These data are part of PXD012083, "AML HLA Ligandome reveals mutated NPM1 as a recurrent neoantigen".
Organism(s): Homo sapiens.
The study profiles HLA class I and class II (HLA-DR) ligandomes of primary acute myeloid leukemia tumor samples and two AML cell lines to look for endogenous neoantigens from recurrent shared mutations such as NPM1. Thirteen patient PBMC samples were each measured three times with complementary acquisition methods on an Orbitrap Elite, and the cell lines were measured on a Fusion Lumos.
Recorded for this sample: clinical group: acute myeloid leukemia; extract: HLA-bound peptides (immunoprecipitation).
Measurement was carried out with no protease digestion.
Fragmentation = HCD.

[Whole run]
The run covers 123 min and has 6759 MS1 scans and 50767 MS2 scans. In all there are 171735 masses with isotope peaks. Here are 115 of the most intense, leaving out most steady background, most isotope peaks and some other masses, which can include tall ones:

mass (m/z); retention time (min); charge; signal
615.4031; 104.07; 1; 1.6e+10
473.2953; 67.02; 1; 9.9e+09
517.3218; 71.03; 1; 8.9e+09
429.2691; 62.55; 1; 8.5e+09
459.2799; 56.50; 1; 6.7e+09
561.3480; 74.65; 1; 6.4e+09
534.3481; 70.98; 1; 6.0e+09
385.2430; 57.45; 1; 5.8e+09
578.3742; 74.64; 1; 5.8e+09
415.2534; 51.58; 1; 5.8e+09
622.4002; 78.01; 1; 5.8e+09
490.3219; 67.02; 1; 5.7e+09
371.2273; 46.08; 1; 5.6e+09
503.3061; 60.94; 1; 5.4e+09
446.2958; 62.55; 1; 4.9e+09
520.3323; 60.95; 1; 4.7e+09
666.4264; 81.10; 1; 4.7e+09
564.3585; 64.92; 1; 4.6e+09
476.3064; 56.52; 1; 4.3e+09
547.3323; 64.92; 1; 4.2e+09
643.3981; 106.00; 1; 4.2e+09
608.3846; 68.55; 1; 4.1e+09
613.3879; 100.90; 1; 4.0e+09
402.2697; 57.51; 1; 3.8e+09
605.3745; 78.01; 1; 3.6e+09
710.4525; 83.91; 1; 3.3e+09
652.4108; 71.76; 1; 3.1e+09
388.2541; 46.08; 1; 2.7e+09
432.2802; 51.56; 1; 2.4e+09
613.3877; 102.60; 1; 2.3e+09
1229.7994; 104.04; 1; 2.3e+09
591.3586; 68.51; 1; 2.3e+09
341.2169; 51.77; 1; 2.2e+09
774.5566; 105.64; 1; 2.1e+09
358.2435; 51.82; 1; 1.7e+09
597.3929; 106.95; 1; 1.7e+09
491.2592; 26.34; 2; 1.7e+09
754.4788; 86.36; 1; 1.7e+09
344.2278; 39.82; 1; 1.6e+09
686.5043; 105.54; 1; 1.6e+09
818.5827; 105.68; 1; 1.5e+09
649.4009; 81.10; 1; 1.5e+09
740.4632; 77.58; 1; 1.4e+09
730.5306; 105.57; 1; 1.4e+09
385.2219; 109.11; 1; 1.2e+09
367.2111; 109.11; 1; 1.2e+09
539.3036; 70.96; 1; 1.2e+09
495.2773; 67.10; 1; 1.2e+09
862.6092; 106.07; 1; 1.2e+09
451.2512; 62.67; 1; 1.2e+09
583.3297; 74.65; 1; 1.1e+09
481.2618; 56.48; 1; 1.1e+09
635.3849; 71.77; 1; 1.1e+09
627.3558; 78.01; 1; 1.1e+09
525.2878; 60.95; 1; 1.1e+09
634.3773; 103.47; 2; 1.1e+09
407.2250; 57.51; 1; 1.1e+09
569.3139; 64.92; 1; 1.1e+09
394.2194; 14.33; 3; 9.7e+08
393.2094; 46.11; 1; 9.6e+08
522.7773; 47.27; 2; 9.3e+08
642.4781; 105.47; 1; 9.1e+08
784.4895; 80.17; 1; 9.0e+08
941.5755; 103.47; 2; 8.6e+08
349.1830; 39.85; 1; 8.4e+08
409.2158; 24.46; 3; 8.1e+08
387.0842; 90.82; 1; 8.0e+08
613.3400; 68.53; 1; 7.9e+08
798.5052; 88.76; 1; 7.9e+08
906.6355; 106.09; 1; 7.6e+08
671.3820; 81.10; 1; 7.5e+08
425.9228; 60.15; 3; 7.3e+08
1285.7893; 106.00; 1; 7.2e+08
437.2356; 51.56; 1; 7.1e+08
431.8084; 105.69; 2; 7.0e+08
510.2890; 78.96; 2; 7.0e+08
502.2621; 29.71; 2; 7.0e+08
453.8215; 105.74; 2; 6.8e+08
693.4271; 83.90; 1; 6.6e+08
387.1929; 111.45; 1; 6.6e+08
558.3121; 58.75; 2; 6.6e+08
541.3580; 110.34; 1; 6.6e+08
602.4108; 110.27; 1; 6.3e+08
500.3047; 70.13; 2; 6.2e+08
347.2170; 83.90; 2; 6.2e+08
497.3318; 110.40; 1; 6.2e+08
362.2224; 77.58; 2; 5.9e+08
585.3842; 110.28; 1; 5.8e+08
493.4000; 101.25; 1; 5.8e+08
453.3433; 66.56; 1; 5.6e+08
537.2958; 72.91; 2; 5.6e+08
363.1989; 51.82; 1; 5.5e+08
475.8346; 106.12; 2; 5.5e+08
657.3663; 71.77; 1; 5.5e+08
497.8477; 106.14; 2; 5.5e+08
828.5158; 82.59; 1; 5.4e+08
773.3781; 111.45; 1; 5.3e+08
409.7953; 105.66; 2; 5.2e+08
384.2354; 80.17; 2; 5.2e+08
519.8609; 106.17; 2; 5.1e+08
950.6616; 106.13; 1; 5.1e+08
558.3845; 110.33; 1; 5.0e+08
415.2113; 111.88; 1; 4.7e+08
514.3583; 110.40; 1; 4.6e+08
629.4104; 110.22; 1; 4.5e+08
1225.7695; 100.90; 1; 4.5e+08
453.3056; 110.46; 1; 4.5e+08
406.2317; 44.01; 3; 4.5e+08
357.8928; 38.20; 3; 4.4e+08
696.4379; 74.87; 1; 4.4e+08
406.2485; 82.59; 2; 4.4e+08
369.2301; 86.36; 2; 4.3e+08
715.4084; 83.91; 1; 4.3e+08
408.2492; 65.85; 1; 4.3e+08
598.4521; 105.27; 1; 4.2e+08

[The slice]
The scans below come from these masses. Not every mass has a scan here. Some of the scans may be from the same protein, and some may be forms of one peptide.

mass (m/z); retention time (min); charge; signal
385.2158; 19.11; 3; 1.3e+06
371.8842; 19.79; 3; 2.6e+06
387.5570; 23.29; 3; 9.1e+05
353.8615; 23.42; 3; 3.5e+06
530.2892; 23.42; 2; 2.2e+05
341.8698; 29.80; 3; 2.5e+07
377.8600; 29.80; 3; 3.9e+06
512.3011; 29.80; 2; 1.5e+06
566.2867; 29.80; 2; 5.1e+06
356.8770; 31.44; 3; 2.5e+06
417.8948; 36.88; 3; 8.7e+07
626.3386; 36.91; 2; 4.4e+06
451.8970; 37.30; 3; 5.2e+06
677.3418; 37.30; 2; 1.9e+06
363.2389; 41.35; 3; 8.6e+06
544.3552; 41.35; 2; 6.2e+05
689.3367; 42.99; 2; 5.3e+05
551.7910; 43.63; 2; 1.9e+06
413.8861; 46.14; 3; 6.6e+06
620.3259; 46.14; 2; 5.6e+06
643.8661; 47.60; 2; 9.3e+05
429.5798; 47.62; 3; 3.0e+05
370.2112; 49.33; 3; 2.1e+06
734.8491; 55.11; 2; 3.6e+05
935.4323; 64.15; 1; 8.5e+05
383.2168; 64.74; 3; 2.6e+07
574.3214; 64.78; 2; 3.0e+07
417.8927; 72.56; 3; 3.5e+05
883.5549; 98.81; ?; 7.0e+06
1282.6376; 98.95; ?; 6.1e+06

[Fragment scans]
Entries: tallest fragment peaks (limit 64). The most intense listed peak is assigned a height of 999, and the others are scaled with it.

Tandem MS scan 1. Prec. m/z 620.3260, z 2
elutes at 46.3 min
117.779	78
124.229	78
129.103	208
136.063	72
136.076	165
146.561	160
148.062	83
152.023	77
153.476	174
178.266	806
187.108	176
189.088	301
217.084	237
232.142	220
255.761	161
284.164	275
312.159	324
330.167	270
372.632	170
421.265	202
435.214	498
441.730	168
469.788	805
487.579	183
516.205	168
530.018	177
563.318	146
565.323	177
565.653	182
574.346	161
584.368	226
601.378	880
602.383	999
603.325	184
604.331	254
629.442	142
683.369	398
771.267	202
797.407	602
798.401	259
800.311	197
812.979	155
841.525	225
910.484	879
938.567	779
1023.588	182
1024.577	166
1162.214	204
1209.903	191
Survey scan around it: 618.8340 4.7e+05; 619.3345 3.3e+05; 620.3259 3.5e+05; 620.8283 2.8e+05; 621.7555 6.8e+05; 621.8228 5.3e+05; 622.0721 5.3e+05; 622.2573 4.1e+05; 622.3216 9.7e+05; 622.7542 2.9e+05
Explained peaks: 910.48: y8, 797.41: y7, 683.37: y6, 312.16: b3-H2O, 189.09: a2, 330.17: b3, 217.08: b2, 232.14: y2, 1023.59: y9
Candidate: DTILNSNHIGR (high, 99%)
From: Large ribosomal subunit protein uL2m (MRPL2, Q5T653)

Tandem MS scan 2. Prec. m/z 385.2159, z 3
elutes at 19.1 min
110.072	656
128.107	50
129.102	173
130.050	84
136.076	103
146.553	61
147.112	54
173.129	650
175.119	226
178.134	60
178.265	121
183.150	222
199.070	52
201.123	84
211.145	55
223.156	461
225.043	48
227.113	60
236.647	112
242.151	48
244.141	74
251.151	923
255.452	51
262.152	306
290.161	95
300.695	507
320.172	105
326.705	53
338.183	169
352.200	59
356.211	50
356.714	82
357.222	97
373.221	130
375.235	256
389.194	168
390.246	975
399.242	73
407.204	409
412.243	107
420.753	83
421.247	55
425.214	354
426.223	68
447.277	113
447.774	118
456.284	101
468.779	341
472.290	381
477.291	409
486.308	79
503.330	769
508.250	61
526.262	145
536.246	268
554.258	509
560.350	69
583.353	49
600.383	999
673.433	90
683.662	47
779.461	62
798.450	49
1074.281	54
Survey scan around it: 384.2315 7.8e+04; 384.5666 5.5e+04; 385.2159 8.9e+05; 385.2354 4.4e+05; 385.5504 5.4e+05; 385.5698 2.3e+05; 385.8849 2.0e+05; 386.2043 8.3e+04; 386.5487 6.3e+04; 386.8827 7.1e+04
Explained peaks: 600.38: y5, 390.25: y3, 251.15: b2, 503.33: y4, 110.07: Imm-H, 173.13: int(LS-CO), 554.26: b5, 300.70: y5++, 223.16: a2, 407.20: b4-H2O, 425.21: b4, 536.25: b5-H2O, 183.15: int(PL-CO), 129.10: y1-H2O, 338.18: b3, 526.26: a5, 373.22: y3-NH3, 320.17: b3-H2O, 357.22: int(LSR), 201.12: int(LS), 486.31: y4-NH3, 244.14: int(SR), 211.15: int(PL), 147.11: y1, 356.21: y6-H2O++, 798.45: y7-H2O, 583.35: y5-NH3
Candidate: HLSSEPLSRK (high, 99%)
From: NADH-ubiquinone oxidoreductase chain 4 (MT-ND4, P03905)

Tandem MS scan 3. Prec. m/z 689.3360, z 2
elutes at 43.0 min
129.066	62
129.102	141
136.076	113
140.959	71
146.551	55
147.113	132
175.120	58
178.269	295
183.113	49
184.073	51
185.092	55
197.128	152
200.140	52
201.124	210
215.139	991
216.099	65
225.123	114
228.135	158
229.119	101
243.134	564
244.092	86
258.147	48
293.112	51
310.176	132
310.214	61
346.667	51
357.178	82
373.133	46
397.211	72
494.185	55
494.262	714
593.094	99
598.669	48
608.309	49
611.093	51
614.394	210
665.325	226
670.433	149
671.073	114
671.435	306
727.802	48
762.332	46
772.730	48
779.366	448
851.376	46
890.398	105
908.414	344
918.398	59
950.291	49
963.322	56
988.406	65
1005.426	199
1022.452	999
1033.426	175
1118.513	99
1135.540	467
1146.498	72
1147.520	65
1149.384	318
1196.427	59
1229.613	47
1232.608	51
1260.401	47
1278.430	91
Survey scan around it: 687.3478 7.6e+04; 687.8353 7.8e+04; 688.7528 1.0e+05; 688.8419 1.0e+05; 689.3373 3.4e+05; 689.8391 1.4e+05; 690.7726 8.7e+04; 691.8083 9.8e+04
Explained peaks: 1022.45: y9, 215.14: a2, 494.26: y4, 243.13: b2, 1135.54: y10, 779.37: y7, 908.41: y8, 665.33: y6, 1005.43: y9-NH3, 228.14: int(IN), 129.10: y1-H2O, 147.11: y1, 310.18: y2, 225.12: b2-H2O, 136.08: Imm-Y, 890.40: y8-H2O, 1118.51: y10-NH3, 244.09: int(NE), 357.18: int(INE), 397.21: y3, 216.10: int(NE-CO), 185.09: int(PS), 200.14: int(IN-CO), 608.31: y5, 762.33: y7-NH3
Candidate: EIINENGNPSYK (high, 99%)
From: Thioredoxin domain-containing protein 12 (TXNDC12, O95881)

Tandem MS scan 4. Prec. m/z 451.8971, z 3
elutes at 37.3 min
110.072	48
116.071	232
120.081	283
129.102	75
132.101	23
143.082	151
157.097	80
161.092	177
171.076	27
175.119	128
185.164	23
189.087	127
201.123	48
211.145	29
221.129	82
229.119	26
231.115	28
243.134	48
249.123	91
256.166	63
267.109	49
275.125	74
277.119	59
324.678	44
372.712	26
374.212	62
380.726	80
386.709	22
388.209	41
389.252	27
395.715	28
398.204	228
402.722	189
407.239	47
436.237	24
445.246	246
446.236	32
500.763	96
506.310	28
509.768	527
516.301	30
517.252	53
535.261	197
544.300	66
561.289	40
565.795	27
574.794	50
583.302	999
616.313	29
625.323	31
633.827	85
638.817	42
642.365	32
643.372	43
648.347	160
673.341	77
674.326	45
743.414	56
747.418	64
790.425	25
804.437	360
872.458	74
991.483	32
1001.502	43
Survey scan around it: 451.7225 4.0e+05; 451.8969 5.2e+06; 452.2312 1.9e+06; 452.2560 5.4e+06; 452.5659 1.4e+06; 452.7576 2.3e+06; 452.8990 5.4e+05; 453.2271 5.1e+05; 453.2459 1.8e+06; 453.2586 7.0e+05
Explained peaks: 583.30: y9++, 509.77: y8++, 120.08: Imm-F, 445.25: y7++, 161.09: a2, 175.12: y1, 189.09: b2, 500.76: y8-H2O++, 249.12: int(TF), 633.83: y10++, 221.13: int(TF-CO), 380.73: y6++, 872.46: y7-NH3, 277.12: int(FE), 743.41: y6-NH3, 574.79: y9-NH3++, 1001.50: y8-NH3, 642.37: y5-NH3, 231.12: int(TF-H2O), 389.25: y3, 171.08: b2-H2O, 436.24: y7-H2O++
Candidate: STFEETNRTLR (high, 99%)
From: Outer dense fiber protein 2 (ODF2, Q5BJF6)
Further peaks fit a co-eluting peptide: VGVIHHEL [z=2] - 132.10: y1, 157.10: b2, 256.17: b3, 398.20: y3, 506.31: b5, 535.26: y4, 643.37: b6, 648.35: y5, 747.42: y6, 804.44: y7

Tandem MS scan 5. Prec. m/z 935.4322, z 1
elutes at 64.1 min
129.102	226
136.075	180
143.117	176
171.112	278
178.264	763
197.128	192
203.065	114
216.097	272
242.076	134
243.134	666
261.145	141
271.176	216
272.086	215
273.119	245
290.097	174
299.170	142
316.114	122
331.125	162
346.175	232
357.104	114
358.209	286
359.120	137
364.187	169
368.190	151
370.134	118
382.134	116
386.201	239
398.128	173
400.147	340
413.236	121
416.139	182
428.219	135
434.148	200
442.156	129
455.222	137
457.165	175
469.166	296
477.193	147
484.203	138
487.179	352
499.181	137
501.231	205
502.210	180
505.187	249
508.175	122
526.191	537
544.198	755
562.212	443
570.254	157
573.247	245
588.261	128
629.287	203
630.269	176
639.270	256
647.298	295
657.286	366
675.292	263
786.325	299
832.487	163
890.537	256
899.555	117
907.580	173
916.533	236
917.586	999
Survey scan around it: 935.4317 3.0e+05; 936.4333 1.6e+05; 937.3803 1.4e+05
Explained peaks: 544.20: b7-H2O, 243.13: y2-H2O, 562.21: b7, 657.29: b8-H2O, 487.18: b6-H2O, 786.33: b9-H2O, 647.30: a8, 216.10: int(SGA), 675.29: b8, 505.19: b6, 273.12: int(SGAG), 434.15: b5, 416.14: b5-H2O, 290.10: b3, 331.13: int(DSGA), 477.19: a6, 299.17: int(GAGL), 261.15: y2, 413.24: y4-H2O
Candidate: SSDSGAGLEL (fairly high, 95%)
From: Transcription factor SOX-4 (SOX4, Q06945)

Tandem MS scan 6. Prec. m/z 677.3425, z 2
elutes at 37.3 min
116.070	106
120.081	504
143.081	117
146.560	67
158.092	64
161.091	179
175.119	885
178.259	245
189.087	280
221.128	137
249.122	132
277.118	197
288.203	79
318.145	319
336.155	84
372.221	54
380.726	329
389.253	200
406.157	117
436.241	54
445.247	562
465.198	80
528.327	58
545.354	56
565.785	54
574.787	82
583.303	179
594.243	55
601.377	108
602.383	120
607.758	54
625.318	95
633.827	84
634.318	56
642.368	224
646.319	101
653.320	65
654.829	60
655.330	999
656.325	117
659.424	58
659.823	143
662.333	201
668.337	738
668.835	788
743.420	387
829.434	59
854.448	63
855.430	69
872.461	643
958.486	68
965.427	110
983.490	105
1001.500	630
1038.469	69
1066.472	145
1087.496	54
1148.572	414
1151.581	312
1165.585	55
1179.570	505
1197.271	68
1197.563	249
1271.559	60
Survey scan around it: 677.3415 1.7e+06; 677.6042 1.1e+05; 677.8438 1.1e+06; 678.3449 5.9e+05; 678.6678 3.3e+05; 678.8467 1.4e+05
The same neutral mass as scan 4, at another charge and at about the same time. Recurring here: scan 4's b2, y1, y3, y6++, y7++, y9++ and y10++.
Explained peaks: 175.12: y1, 668.84: precursor-NH3++, 668.34: precursor-H2O++, 872.46: y7-NH3, 1001.50: y8-NH3, 445.25: y7++, 1179.57: b10, 120.08: Imm-F, 1148.57: y9-NH3, 743.42: y6-NH3, 380.73: y6++, 318.15: b3-H2O, 189.09: b2, 642.37: y5-NH3, 389.25: y3, 277.12: int(FE), 161.09: a2, 583.30: y9++, 1066.47: b9, 221.13: int(TF-CO), 249.12: int(TF), 965.43: b8, 625.32: y10-NH3++, 633.83: y10++, 336.16: b3, 574.79: y9-NH3++, 465.20: b4, 288.20: y2, 158.09: y1-NH3, 528.33: y4-NH3, 545.35: y4, 594.24: b5, 1165.59: y9, 372.22: y3-NH3, 436.24: y7-H2O++
Candidate: STFEETNRTLR (high, 99%)
From: Outer dense fiber protein 2 (ODF2, Q5BJF6)

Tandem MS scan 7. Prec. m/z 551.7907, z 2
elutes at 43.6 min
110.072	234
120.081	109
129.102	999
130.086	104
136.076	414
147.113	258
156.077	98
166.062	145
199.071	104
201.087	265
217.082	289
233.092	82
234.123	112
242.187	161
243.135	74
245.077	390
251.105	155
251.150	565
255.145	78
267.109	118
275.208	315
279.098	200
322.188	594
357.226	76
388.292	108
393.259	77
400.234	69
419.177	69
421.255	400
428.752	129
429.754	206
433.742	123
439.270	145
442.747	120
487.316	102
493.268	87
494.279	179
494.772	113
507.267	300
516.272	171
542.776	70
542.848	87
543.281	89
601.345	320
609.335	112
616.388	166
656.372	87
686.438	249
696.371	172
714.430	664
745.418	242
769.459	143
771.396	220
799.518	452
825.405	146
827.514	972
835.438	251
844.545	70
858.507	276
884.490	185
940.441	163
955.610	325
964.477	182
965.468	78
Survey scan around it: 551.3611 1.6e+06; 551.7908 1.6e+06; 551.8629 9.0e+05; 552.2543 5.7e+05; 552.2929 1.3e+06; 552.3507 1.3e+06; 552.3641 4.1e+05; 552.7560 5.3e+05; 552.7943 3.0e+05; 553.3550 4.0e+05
Explained peaks: 245.08: b2, 507.27: b8++, 217.08: a2, 858.51: y7, 201.09: y2-H2O, 745.42: y6, 771.40: b6, 429.75: y7++, 884.49: b7, 494.28: y8++, 616.39: y5, 433.74: b7-H2O++, 442.75: b7++, 543.28: precursor-NH3++, 542.78: precursor-H2O++
Candidate: DELERKLEA (high, 99%)
From: Outer dense fiber protein 2 (ODF2, Q5BJF6)

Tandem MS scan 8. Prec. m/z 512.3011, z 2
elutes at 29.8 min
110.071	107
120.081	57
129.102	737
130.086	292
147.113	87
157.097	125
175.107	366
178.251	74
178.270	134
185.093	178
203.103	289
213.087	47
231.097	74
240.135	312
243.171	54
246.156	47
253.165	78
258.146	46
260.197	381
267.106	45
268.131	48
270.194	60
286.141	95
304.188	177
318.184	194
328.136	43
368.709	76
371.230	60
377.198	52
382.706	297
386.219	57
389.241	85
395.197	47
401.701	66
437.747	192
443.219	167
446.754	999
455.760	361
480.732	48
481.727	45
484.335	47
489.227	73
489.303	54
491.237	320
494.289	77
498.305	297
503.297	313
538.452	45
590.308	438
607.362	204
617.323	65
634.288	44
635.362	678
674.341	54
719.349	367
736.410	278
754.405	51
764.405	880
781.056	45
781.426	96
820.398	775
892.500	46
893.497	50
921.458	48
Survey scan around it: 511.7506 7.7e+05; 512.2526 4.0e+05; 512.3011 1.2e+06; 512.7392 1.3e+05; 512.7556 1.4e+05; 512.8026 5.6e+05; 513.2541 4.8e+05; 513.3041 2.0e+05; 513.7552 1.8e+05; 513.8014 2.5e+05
Explained peaks: 446.75: b7++, 764.41: b6, 635.36: b5, 260.20: y2, 455.76: y7++, 503.30: precursor-H2O++, 240.14: int(EK-H2O), 498.31: b4, 382.71: b6++, 736.41: a6, 318.18: b5++, 437.75: b7-H2O++, 110.07: Imm-H, 389.24: y3, 253.17: b2-NH3, 270.19: b2, 371.23: y3-H2O, 243.17: y2-NH3, 754.41: y6, 893.50: b7 iso1, 892.50: b7, 258.15: int(EK)
Candidate: LRVEHEKL (high, 98%)
From: Kinesin-1 heavy chain (KIF5B, P33176)
Further peaks fit a co-eluting peptide: TTTEVNMAR [z=2] - 203.10: b2, 246.16: y2, 377.20: y3, 491.24: y4, 590.31: y5, 719.35: y6, 820.40: y7

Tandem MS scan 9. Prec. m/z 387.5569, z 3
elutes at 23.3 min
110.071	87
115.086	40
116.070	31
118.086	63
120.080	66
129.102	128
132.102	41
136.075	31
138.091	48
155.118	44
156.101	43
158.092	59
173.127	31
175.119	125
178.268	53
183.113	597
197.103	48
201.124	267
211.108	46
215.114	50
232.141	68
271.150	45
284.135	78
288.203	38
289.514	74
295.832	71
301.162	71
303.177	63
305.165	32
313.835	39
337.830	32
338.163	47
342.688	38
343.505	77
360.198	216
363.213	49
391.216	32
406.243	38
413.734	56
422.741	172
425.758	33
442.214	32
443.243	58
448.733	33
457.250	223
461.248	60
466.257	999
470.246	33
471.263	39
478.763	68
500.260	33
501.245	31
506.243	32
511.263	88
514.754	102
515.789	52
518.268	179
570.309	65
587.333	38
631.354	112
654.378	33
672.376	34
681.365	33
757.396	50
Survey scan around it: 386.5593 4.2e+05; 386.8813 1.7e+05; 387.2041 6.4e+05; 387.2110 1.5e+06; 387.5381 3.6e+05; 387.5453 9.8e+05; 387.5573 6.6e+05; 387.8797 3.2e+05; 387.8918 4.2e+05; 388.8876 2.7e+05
Explained peaks: 201.12: y2-H2O, 570.31: b5, 118.09: y1, 271.15: b2, 406.24: b7++, 442.21: b4
Candidate: RNNGKKLMTV (fairly high, 90%)
From: Small ribosomal subunit protein uS7 (RPS5, P46782)

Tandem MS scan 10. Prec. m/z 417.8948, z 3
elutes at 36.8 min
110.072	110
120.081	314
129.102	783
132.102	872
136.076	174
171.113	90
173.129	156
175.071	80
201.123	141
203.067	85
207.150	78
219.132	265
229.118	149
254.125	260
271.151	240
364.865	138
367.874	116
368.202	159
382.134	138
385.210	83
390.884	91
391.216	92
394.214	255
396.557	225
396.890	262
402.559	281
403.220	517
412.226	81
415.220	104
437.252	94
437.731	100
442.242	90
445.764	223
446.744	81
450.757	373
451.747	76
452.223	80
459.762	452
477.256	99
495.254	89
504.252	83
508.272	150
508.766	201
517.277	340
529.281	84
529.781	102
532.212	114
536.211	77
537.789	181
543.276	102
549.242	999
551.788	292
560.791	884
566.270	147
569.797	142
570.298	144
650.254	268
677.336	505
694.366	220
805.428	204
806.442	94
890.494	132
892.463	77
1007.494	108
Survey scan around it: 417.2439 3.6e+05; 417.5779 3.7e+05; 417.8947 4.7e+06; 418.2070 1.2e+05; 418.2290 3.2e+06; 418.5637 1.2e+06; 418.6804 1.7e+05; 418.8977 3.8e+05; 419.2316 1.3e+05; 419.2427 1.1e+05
Explained peaks: 549.24: b4, 560.79: b9++, 132.10: y1, 403.22: b6++, 677.34: b5, 459.76: b7++, 450.76: b7-H2O++, 517.28: b8++, 551.79: b9-H2O++, 219.13: y2, 254.13: b2-NH3, 394.21: b6-H2O++, 271.15: b2, 805.43: b6, 508.77: b8-NH3++, 136.08: Imm-Y, 508.27: b8-H2O++, 229.12: int(ID), 201.12: y2-H2O, 532.21: b4-NH3, 203.07: int(DS), 175.07: int(DS-CO)
Candidate: NRYDKKIDSL (high, 99%)
From: Outer dense fiber protein 2 (ODF2, Q5BJF6)

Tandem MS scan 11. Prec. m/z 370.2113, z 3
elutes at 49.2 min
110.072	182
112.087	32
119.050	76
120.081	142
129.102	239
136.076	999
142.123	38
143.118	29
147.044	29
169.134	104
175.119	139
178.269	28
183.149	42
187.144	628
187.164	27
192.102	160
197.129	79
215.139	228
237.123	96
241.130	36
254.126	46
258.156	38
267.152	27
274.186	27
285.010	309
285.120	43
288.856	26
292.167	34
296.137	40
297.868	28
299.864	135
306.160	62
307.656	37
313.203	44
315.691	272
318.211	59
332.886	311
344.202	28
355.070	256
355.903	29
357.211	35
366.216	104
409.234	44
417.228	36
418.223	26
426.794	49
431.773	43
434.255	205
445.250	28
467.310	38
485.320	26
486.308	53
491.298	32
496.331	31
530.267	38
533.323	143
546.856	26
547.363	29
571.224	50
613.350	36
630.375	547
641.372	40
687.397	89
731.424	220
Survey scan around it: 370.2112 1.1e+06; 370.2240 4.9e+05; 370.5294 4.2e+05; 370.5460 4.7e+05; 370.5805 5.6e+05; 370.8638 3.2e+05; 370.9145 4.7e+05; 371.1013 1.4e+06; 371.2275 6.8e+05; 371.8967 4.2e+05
Explained peaks: 136.08: Imm-Y, 187.14: int(TI-CO), 630.38: y5, 315.69: y5++, 215.14: int(TI), 731.42: y6, 434.26: y3, 533.32: y4, 175.12: y1, 169.13: int(PV-CO), 366.22: y6++, 237.12: a2, 197.13: int(PV), 306.16: y2, 417.23: y3-NH3, 613.35: y5-NH3, 357.21: y6-H2O++, 112.09: Imm-R-NH3
Candidate: YTITPVKMR (high, 99%)
From: Large ribosomal subunit protein uL2m (MRPL2, Q5T653)

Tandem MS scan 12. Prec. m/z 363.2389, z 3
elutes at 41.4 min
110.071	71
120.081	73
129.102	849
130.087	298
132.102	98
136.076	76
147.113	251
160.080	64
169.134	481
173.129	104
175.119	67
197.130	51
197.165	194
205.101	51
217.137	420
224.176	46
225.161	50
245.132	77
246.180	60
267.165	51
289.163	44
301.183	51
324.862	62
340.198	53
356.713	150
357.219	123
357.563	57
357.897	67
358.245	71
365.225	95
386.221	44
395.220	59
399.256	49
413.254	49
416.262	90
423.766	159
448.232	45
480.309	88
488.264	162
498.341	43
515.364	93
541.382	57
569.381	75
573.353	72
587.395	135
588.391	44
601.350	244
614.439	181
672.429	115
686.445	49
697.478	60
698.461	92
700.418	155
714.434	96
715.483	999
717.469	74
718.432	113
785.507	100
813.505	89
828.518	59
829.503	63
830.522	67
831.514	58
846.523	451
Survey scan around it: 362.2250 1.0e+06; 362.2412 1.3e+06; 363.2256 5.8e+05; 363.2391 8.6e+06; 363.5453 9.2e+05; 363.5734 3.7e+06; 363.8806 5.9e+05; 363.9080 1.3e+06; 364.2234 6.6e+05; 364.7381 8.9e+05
Explained peaks: 715.48: y6, 129.10: y1-H2O, 846.52: y7, 217.14: int(LM-CO), 130.09: y1-NH3, 147.11: y1, 614.44: y5, 488.26: int(MTVR), 423.77: y7++, 356.71: b6-NH3++, 365.23: b6++, 515.36: y4, 698.46: y6-NH3, 480.31: y8++, 245.13: int(LM), 573.35: b5, 358.25: y6++, 357.90: precursor-NH3+++ iso1, 829.50: y7-NH3, 246.18: y2, 697.48: y6-H2O, 828.52: y7-H2O, 357.56: precursor-NH3+++, 225.16: b2-NH3, 413.25: b7-NH3++, 224.18: b2-H2O, 498.34: y4-NH3
Candidate: KLMTVRIVK (high, 99%)
From: Small ribosomal subunit protein uS7 (RPS5, P46782)

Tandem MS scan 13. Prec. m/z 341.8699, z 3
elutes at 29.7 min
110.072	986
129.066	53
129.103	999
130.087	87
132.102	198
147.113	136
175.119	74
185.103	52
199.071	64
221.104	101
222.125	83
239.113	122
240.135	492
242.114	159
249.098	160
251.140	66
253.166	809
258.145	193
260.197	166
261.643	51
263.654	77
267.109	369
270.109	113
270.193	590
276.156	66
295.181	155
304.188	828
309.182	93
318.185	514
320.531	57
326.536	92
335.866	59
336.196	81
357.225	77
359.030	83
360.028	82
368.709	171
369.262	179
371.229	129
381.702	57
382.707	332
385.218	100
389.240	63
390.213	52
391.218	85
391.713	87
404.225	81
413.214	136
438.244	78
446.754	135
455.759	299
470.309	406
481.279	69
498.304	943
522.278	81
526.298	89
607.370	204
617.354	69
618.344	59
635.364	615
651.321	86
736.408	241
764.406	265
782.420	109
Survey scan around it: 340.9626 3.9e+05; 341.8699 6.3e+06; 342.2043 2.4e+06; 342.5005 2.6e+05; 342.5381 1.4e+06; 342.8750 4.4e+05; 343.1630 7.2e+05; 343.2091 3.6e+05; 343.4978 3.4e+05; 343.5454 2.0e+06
The same neutral mass as scan 8, in a different charge state and at about the same time. Shared peaks include scan 8's b5, b5++, b6, b6++, b7++, y2, y3 and y7++.
Explained peaks: 110.07: Imm-H, 498.30: b4, 253.17: b2-NH3, 635.36: b5, 270.19: b2, 318.19: b5++, 240.14: int(EK-H2O), 470.31: a4, 267.11: int(EH), 382.71: b6++, 455.76: y7++, 764.41: b6, 736.41: a6, 607.37: a5, 132.10: y1, 258.15: int(EK), 369.26: b3, 260.20: y2, 249.10: int(EH-H2O), 446.75: b7++, 371.23: y3-H2O, 239.11: int(EH-CO), 385.22: int(RVE), 309.18: b5-H2O++, 526.30: y4, 336.20: precursor-NH3+++, 522.28: int(RVEH), 438.24: b7-NH3++, 263.65: y4++, 481.28: b4-NH3, 617.35: b5-H2O, 389.24: y3, 335.87: precursor-H2O+++
Candidate: LRVEHEKL (high, 99%)
From: Kinesin-1 heavy chain (KIF5B, P33176)

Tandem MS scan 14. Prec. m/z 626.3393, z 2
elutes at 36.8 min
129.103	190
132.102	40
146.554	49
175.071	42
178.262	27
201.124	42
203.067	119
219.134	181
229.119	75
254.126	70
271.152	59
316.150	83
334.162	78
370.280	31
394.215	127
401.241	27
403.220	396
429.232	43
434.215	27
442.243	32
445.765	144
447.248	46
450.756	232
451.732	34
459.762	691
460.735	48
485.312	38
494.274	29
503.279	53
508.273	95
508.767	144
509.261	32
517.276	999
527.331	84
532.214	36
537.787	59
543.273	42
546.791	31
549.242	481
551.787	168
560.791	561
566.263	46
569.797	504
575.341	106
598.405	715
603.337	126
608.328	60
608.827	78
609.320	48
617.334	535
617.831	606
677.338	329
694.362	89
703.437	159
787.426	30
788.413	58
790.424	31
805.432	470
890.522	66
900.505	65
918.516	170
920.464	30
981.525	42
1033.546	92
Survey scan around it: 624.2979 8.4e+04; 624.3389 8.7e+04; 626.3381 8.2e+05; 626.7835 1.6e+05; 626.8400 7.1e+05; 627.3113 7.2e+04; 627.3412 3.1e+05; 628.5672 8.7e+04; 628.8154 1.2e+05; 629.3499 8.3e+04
Same neutral mass as scan 10, in a different charge state and at about the same time. Recurring here: scan 10's b5, b6, b6++, b7++, b8++, b9++, y1 and y2.
Explained peaks: 517.28: b8++, 459.76: b7++, 617.83: precursor-NH3++, 560.79: b9++, 617.33: precursor-H2O++, 549.24: b4, 805.43: b6, 403.22: b6++, 677.34: b5, 450.76: b7-H2O++, 219.13: y2, 918.52: b7, 551.79: b9-H2O++, 703.44: y6, 508.77: b8-NH3++, 394.22: b6-H2O++, 203.07: int(DS), 575.34: y5, 508.27: b8-H2O++, 1033.55: b8, 316.15: y3-H2O, 334.16: y3, 229.12: int(ID), 254.13: b2-NH3, 890.52: a7, 900.51: b7-H2O, 271.15: b2, 788.41: b6-NH3, 447.25: y4, 429.23: y4-H2O, 981.53: y8, 175.07: int(DS-CO), 201.12: y2-H2O, 132.10: y1, 485.31: int(DKKI), 532.21: b4-NH3, 370.28: int(KKI), 787.43: b6-H2O, 434.22: b3
Candidate: NRYDKKIDSL (high, 99%)
From: Outer dense fiber protein 2 (ODF2, Q5BJF6)

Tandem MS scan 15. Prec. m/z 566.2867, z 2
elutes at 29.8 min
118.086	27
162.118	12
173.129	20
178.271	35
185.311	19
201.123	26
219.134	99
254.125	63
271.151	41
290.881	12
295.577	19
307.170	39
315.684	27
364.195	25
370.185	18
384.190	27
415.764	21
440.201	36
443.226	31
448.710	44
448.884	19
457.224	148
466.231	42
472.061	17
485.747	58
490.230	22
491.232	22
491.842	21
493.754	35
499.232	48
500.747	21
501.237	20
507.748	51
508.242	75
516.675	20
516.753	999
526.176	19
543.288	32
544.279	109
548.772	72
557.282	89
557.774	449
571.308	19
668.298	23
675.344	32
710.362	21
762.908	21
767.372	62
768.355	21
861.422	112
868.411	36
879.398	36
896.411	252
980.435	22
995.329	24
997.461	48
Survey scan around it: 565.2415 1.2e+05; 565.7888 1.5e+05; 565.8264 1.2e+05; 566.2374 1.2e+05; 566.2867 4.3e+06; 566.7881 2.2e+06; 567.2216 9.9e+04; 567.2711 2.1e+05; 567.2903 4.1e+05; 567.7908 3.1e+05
Explained peaks: 557.77: precursor-NH3++, 896.41: b7-NH3, 861.42: y7, 219.13: y2, 557.28: precursor-H2O++, 254.13: b2-NH3, 767.37: b6-NH3, 507.75: b8++, 997.46: b8-NH3, 499.23: b8-NH3++, 448.71: b7-NH3++, 271.15: b2, 307.17: b4++, 440.20: b3-NH3, 675.34: y6, 384.19: b6-NH3++, 118.09: y1, 201.12: y2-H2O, 364.20: b5++, 500.75: y8-NH3++
Candidate: NRWRNGETV (high, 99%)
From: Kinesin-1 heavy chain (KIF5B, P33176)

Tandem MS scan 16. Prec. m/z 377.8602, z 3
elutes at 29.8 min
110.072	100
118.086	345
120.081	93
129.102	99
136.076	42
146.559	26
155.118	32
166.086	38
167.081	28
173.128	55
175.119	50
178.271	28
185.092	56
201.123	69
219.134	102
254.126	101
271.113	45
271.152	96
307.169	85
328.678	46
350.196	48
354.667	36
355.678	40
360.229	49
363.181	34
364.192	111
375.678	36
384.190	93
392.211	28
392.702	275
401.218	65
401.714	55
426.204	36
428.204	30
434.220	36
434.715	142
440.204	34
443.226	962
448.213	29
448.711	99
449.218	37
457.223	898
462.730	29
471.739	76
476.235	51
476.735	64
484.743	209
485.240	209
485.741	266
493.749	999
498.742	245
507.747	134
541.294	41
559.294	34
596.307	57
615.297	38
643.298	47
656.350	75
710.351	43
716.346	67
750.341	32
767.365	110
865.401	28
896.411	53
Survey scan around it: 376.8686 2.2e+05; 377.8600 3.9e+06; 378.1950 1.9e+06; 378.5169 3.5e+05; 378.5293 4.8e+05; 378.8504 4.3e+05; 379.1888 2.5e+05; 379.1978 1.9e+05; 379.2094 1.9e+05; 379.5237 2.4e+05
The same neutral mass as scan 15, in a different charge state and at about the same time. Recurring here: that scan's b2, b4++, b5++, b8++, y1 and y2.
Explained peaks: 118.09: y1, 392.70: b6++, 498.74: b8-H2O++, 507.75: b8++, 364.19: b5++, 767.37: b6-NH3, 219.13: y2, 254.13: b2-NH3, 448.71: b7-NH3++, 271.15: b2, 384.19: b6-NH3++, 307.17: b4++, 201.12: y2-H2O, 596.31: b4-NH3, 896.41: b7-NH3, 710.35: b5-NH3, 355.68: b5-NH3++, 440.20: b3-NH3, 448.21: b7-H2O++
Candidate: NRWRNGETV (high, 99%)
From: Kinesin-1 heavy chain (KIF5B, P33176)

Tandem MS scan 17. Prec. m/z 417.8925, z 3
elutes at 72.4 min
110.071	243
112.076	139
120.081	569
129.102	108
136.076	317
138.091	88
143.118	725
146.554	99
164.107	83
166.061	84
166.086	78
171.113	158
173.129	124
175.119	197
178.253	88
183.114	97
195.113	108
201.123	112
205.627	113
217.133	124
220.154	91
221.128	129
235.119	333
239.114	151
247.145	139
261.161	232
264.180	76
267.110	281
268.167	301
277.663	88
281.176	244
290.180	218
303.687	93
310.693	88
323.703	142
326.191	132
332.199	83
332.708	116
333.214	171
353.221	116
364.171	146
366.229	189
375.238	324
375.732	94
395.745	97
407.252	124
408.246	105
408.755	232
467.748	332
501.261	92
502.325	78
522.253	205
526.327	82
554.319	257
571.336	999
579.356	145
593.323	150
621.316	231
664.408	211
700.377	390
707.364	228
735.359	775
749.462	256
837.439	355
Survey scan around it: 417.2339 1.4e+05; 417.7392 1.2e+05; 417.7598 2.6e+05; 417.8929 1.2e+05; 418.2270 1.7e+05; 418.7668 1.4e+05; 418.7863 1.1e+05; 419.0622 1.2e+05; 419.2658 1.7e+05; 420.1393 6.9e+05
Explained peaks: 571.34: y4, 143.12: a2, 120.08: Imm-F, 700.38: y5, 837.44: y6, 467.75: y7++, 110.07: Imm-H, 175.12: y1, 171.11: b2
Candidate: AVFPHEPWLR (high, 99%)
From: Phosphatidylinositol N-acetylglucosaminyltransferase subunit Q (PIGQ, Q9BRB3)

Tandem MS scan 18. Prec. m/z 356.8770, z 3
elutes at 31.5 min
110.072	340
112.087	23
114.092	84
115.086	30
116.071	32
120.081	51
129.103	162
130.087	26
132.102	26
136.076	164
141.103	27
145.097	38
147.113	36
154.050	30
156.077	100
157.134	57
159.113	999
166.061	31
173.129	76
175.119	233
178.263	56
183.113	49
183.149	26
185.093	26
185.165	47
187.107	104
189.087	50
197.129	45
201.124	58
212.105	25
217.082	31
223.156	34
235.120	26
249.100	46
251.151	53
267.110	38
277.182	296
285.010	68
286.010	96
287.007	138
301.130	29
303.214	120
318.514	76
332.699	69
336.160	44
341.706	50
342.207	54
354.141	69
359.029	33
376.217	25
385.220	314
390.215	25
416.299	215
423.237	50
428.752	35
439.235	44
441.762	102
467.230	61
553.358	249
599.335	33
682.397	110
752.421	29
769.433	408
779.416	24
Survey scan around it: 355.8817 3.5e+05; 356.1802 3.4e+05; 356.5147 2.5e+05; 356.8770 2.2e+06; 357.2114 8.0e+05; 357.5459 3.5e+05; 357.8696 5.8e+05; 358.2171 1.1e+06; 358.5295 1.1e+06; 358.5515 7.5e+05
Explained peaks: 159.11: a2, 769.43: y6, 110.07: Imm-H, 385.22: y6++, 277.18: y4++, 553.36: y4, 175.12: y1, 416.30: y3, 303.21: y2, 682.40: y5, 187.11: b2, 441.76: y7++, 173.13: int(IS-CO), 332.70: y5-H2O++, 354.14: int(SEH), 201.12: int(IS), 251.15: int(HI), 189.09: int(SE-CO), 341.71: y5++, 183.11: int(IS-H2O), 249.10: int(EH-H2O), 267.11: int(EH), 223.16: int(HI-CO), 217.08: int(SE), 376.22: y6-H2O++, 112.09: Imm-R-NH3
Candidate: SVISEHIKR (high, 99%)
From: Activity-dependent neuroprotector homeobox protein 2 (ADNP2, Q6IQ32)

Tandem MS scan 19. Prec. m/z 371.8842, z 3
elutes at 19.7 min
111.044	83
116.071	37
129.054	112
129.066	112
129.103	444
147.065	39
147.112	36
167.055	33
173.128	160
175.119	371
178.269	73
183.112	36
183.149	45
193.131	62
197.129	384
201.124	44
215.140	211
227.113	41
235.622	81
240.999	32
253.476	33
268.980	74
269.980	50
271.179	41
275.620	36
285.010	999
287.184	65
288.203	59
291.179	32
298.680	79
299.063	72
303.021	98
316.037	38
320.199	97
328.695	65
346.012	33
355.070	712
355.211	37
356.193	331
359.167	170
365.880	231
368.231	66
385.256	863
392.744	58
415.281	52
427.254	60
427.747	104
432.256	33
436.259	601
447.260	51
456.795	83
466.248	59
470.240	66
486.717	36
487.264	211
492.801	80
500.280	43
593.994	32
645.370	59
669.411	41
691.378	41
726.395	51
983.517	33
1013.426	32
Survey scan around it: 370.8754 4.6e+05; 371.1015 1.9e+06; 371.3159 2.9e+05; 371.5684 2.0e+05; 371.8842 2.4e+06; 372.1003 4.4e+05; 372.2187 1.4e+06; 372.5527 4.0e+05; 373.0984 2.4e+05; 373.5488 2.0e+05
Explained peaks: 385.26: y3, 436.26: y7++, 175.12: y1, 356.19: b6-H2O++, 365.88: precursor-H2O+++, 487.26: int(KSRD), 215.14: a2, 359.17: int(SRD), 427.75: y7-NH3++, 492.80: y8++, 298.68: b5-H2O++, 368.23: y3-NH3, 328.70: y5++, 193.13: y3++, 427.25: y7-H2O++, 288.20: y2, 726.40: y6-NH3, 500.28: y4, 271.18: y2-NH3
Candidate: EIKSRDPIR (high, 99%)
From: DNA-directed RNA polymerases I, II, and III subunit RPABC4 (POLR2K, P53803)

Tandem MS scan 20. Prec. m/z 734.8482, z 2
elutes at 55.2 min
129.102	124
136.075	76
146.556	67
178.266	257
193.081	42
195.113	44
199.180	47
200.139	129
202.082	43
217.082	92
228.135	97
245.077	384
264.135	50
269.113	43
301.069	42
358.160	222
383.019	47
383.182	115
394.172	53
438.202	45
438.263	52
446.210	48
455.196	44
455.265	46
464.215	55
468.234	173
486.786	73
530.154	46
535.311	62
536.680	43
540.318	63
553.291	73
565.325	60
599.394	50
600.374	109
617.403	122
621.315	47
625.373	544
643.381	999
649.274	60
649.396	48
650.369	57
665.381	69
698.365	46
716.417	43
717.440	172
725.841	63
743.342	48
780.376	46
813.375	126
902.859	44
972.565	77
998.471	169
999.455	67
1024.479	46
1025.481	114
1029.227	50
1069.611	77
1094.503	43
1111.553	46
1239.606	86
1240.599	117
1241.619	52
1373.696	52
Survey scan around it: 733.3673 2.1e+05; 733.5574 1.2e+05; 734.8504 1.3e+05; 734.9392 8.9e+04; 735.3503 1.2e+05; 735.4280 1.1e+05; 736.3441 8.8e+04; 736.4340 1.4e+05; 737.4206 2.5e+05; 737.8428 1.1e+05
Explained peaks: 245.08: b2, 358.16: b3, 813.38: y8, 217.08: a2, 136.08: Imm-Y, 725.84: precursor-H2O++, 1111.55: y11, 269.11: y2, 1094.50: y11-NH3
Candidate: DELINAAKGSSNSY (fairly high, 90%)
From: Small ribosomal subunit protein uS7 (RPS5, P46782)

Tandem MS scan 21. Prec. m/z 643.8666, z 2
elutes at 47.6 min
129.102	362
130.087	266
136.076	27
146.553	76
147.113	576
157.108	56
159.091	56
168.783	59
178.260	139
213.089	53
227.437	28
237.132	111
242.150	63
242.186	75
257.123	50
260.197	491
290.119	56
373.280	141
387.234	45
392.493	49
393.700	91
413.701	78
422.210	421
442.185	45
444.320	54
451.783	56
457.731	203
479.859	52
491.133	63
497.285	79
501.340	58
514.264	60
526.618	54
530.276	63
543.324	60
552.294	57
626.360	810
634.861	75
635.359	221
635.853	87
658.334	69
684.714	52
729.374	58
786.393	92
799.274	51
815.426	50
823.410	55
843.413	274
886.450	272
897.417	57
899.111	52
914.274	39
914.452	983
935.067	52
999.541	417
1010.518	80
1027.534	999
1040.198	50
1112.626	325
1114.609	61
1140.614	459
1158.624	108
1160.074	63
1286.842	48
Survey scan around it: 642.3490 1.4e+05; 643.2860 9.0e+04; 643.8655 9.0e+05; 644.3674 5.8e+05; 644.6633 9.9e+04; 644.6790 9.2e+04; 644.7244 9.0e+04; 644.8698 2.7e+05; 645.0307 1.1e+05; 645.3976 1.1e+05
Explained peaks: 1027.53: b9, 914.45: b8, 147.11: y1, 260.20: y2, 1140.61: b10, 422.21: b7++, 999.54: a9, 129.10: y1-H2O, 1112.63: a10, 843.41: b7, 886.45: a8, 130.09: y1-NH3, 635.36: precursor-NH3++, 457.73: b8++, 373.28: y3, 786.39: b6, 393.70: b6++, 1010.52: b9-NH3, 413.70: b7-NH3++, 634.86: precursor-H2O++, 242.19: y2-H2O, 658.33: b5, 530.28: b4, 242.15: int(GAL), 501.34: y5, 897.42: b8-NH3, 444.32: y4, 257.12: int(QQ)
Candidate: RLMEQQGALLK (high, 99%)
From: Outer dense fiber protein 2 (ODF2, Q5BJF6)

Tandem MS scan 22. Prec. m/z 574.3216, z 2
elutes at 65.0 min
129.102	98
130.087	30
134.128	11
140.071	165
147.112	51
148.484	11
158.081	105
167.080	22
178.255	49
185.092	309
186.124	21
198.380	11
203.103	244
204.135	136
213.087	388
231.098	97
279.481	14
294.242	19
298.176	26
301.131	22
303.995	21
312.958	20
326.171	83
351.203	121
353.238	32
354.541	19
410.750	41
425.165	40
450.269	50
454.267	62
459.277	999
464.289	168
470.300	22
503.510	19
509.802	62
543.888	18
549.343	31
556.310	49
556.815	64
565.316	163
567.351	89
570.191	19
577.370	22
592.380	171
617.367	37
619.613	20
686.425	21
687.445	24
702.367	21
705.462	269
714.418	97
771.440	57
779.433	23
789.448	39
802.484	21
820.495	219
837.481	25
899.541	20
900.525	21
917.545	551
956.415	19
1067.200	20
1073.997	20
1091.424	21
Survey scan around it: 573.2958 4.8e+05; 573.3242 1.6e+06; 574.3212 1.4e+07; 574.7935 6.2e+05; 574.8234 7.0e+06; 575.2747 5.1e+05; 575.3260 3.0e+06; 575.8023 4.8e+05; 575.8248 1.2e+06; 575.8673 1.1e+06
Explained peaks: 459.28: y8++, 917.55: y8, 213.09: b2-H2O, 705.46: y6, 203.10: a2, 820.50: y7, 592.38: y5, 464.29: y4, 565.32: precursor-H2O++, 204.14: y2, 351.20: y3, 129.10: y1-H2O, 714.42: int(PDIKLF), 231.10: b2, 567.35: int(PDIKL), 326.17: int(PDI), 454.27: int(PDIK), 509.80: y9++, 147.11: y1, 450.27: y8-H2O++, 410.75: y7++, 425.17: b4-H2O, 353.24: y6++, 130.09: y1-NH3, 779.43: b7-H2O, 470.30: int(DIKL), 186.12: y2-H2O, 802.48: y7-H2O, 900.53: y8-NH3, 899.54: y8-H2O
Candidate: ETPDIKLFGK (high, 99%)
From: Small ribosomal subunit protein uS7 (RPS5, P46782)

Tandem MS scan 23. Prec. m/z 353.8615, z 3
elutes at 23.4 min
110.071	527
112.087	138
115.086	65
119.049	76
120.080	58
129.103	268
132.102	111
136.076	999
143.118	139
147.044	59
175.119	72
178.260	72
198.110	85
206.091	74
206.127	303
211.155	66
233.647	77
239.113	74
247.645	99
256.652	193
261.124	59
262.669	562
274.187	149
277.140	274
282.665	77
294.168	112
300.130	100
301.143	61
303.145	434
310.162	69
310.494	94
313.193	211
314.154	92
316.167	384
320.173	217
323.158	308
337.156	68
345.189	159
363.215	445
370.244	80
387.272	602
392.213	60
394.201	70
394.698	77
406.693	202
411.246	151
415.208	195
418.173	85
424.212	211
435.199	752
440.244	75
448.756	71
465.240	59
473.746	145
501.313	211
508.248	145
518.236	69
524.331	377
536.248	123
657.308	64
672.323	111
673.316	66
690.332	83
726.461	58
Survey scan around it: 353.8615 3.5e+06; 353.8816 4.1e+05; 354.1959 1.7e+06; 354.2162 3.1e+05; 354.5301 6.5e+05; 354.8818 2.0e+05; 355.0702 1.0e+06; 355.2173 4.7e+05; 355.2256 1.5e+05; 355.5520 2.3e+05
Explained peaks: 136.08: Imm-Y, 435.20: b3, 387.27: y3, 262.67: y4++, 110.07: Imm-H, 303.15: b2-NH3, 524.33: y4, 320.17: b2, 313.19: y5++, 406.69: b6-NH3++, 415.21: b6++, 112.09: Imm-R-NH3, 536.25: b4, 294.17: int(HR), 132.10: y1, 418.17: b3-NH3, 370.24: y3-NH3, 440.24: y7-NH3++, 239.11: int(TH), 448.76: y7++, 518.24: b4-H2O, 337.16: b5++
Candidate: YRDTHRVL (high, 99%)
From: Dol-P-Man:Man(7)GlcNAc(2)-PP-Dol alpha-1,6-mannosyltransferase (ALG12, Q9BV10)

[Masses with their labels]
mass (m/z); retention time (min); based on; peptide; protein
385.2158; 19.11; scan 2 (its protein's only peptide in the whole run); HLSSEPLSRK; MT-ND4 (rests on one peptide)
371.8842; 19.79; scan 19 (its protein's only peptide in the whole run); EIKSRDPIR; POLR2K (rests on one peptide)
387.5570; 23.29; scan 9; RNNGKKLMTV; RPS5
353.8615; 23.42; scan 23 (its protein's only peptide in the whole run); YRDTHRVL; ALG12 (rests on one peptide)
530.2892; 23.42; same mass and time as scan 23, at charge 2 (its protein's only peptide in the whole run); YRDTHRVL; ALG12 (rests on one peptide)
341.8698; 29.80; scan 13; LRVEHEKL; KIF5B
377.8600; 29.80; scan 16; NRWRNGETV; KIF5B
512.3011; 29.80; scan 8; LRVEHEKL; KIF5B
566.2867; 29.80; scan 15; NRWRNGETV; KIF5B
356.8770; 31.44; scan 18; SVISEHIKR; ADNP2
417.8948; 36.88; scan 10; NRYDKKIDSL; ODF2
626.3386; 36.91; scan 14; NRYDKKIDSL; ODF2
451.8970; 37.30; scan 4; STFEETNRTLR; ODF2
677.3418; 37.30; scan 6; STFEETNRTLR; ODF2
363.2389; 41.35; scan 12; KLMTVRIVK; RPS5
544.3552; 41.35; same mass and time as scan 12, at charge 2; KLMTVRIVK; RPS5
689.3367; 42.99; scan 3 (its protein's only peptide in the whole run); EIINENGNPSYK; TXNDC12 (rests on one peptide)
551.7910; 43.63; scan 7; DELERKLEA; ODF2
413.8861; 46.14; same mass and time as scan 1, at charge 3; DTILNSNHIGR; MRPL2
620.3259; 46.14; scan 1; DTILNSNHIGR; MRPL2
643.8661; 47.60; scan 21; RLMEQQGALLK; ODF2
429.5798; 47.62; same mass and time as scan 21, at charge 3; RLMEQQGALLK; ODF2
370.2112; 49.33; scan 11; YTITPVKMR; MRPL2
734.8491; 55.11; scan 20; DELINAAKGSSNSY; RPS5
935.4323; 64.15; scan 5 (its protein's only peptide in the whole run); SSDSGAGLEL; SOX4 (rests on one peptide)
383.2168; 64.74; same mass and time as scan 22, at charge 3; ETPDIKLFGK; RPS5
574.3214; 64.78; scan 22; ETPDIKLFGK; RPS5
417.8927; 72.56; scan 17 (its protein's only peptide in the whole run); AVFPHEPWLR; PIGQ (rests on one peptide)
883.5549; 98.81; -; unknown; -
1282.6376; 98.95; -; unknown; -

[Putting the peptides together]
- Scans 1 and 11: 2 peptides of Large ribosomal subunit protein uL2m (MRPL2, Q5T653). These scans cover residues 72-80 and 161-171 of its 305 residues.
- Scans 4, 6, 7, 10, 14 and 21: 4 peptides of Outer dense fiber protein 2 (ODF2, Q5BJF6). These scans cover residues 121-130, 261-271, 285-295 and 667-675 of its 829 residues.
- Scans 8, 13, 15 and 16: 2 peptides of Kinesin-1 heavy chain (KIF5B, P33176). These scans cover residues 366-374 and 747-754 of its 963 residues.
- Scans 9, 12, 20 and 22: 4 peptides of Small ribosomal subunit protein uS7 (RPS5, P46782). These scans cover residues 13-22, 81-94 and 175-188 of its 204 residues.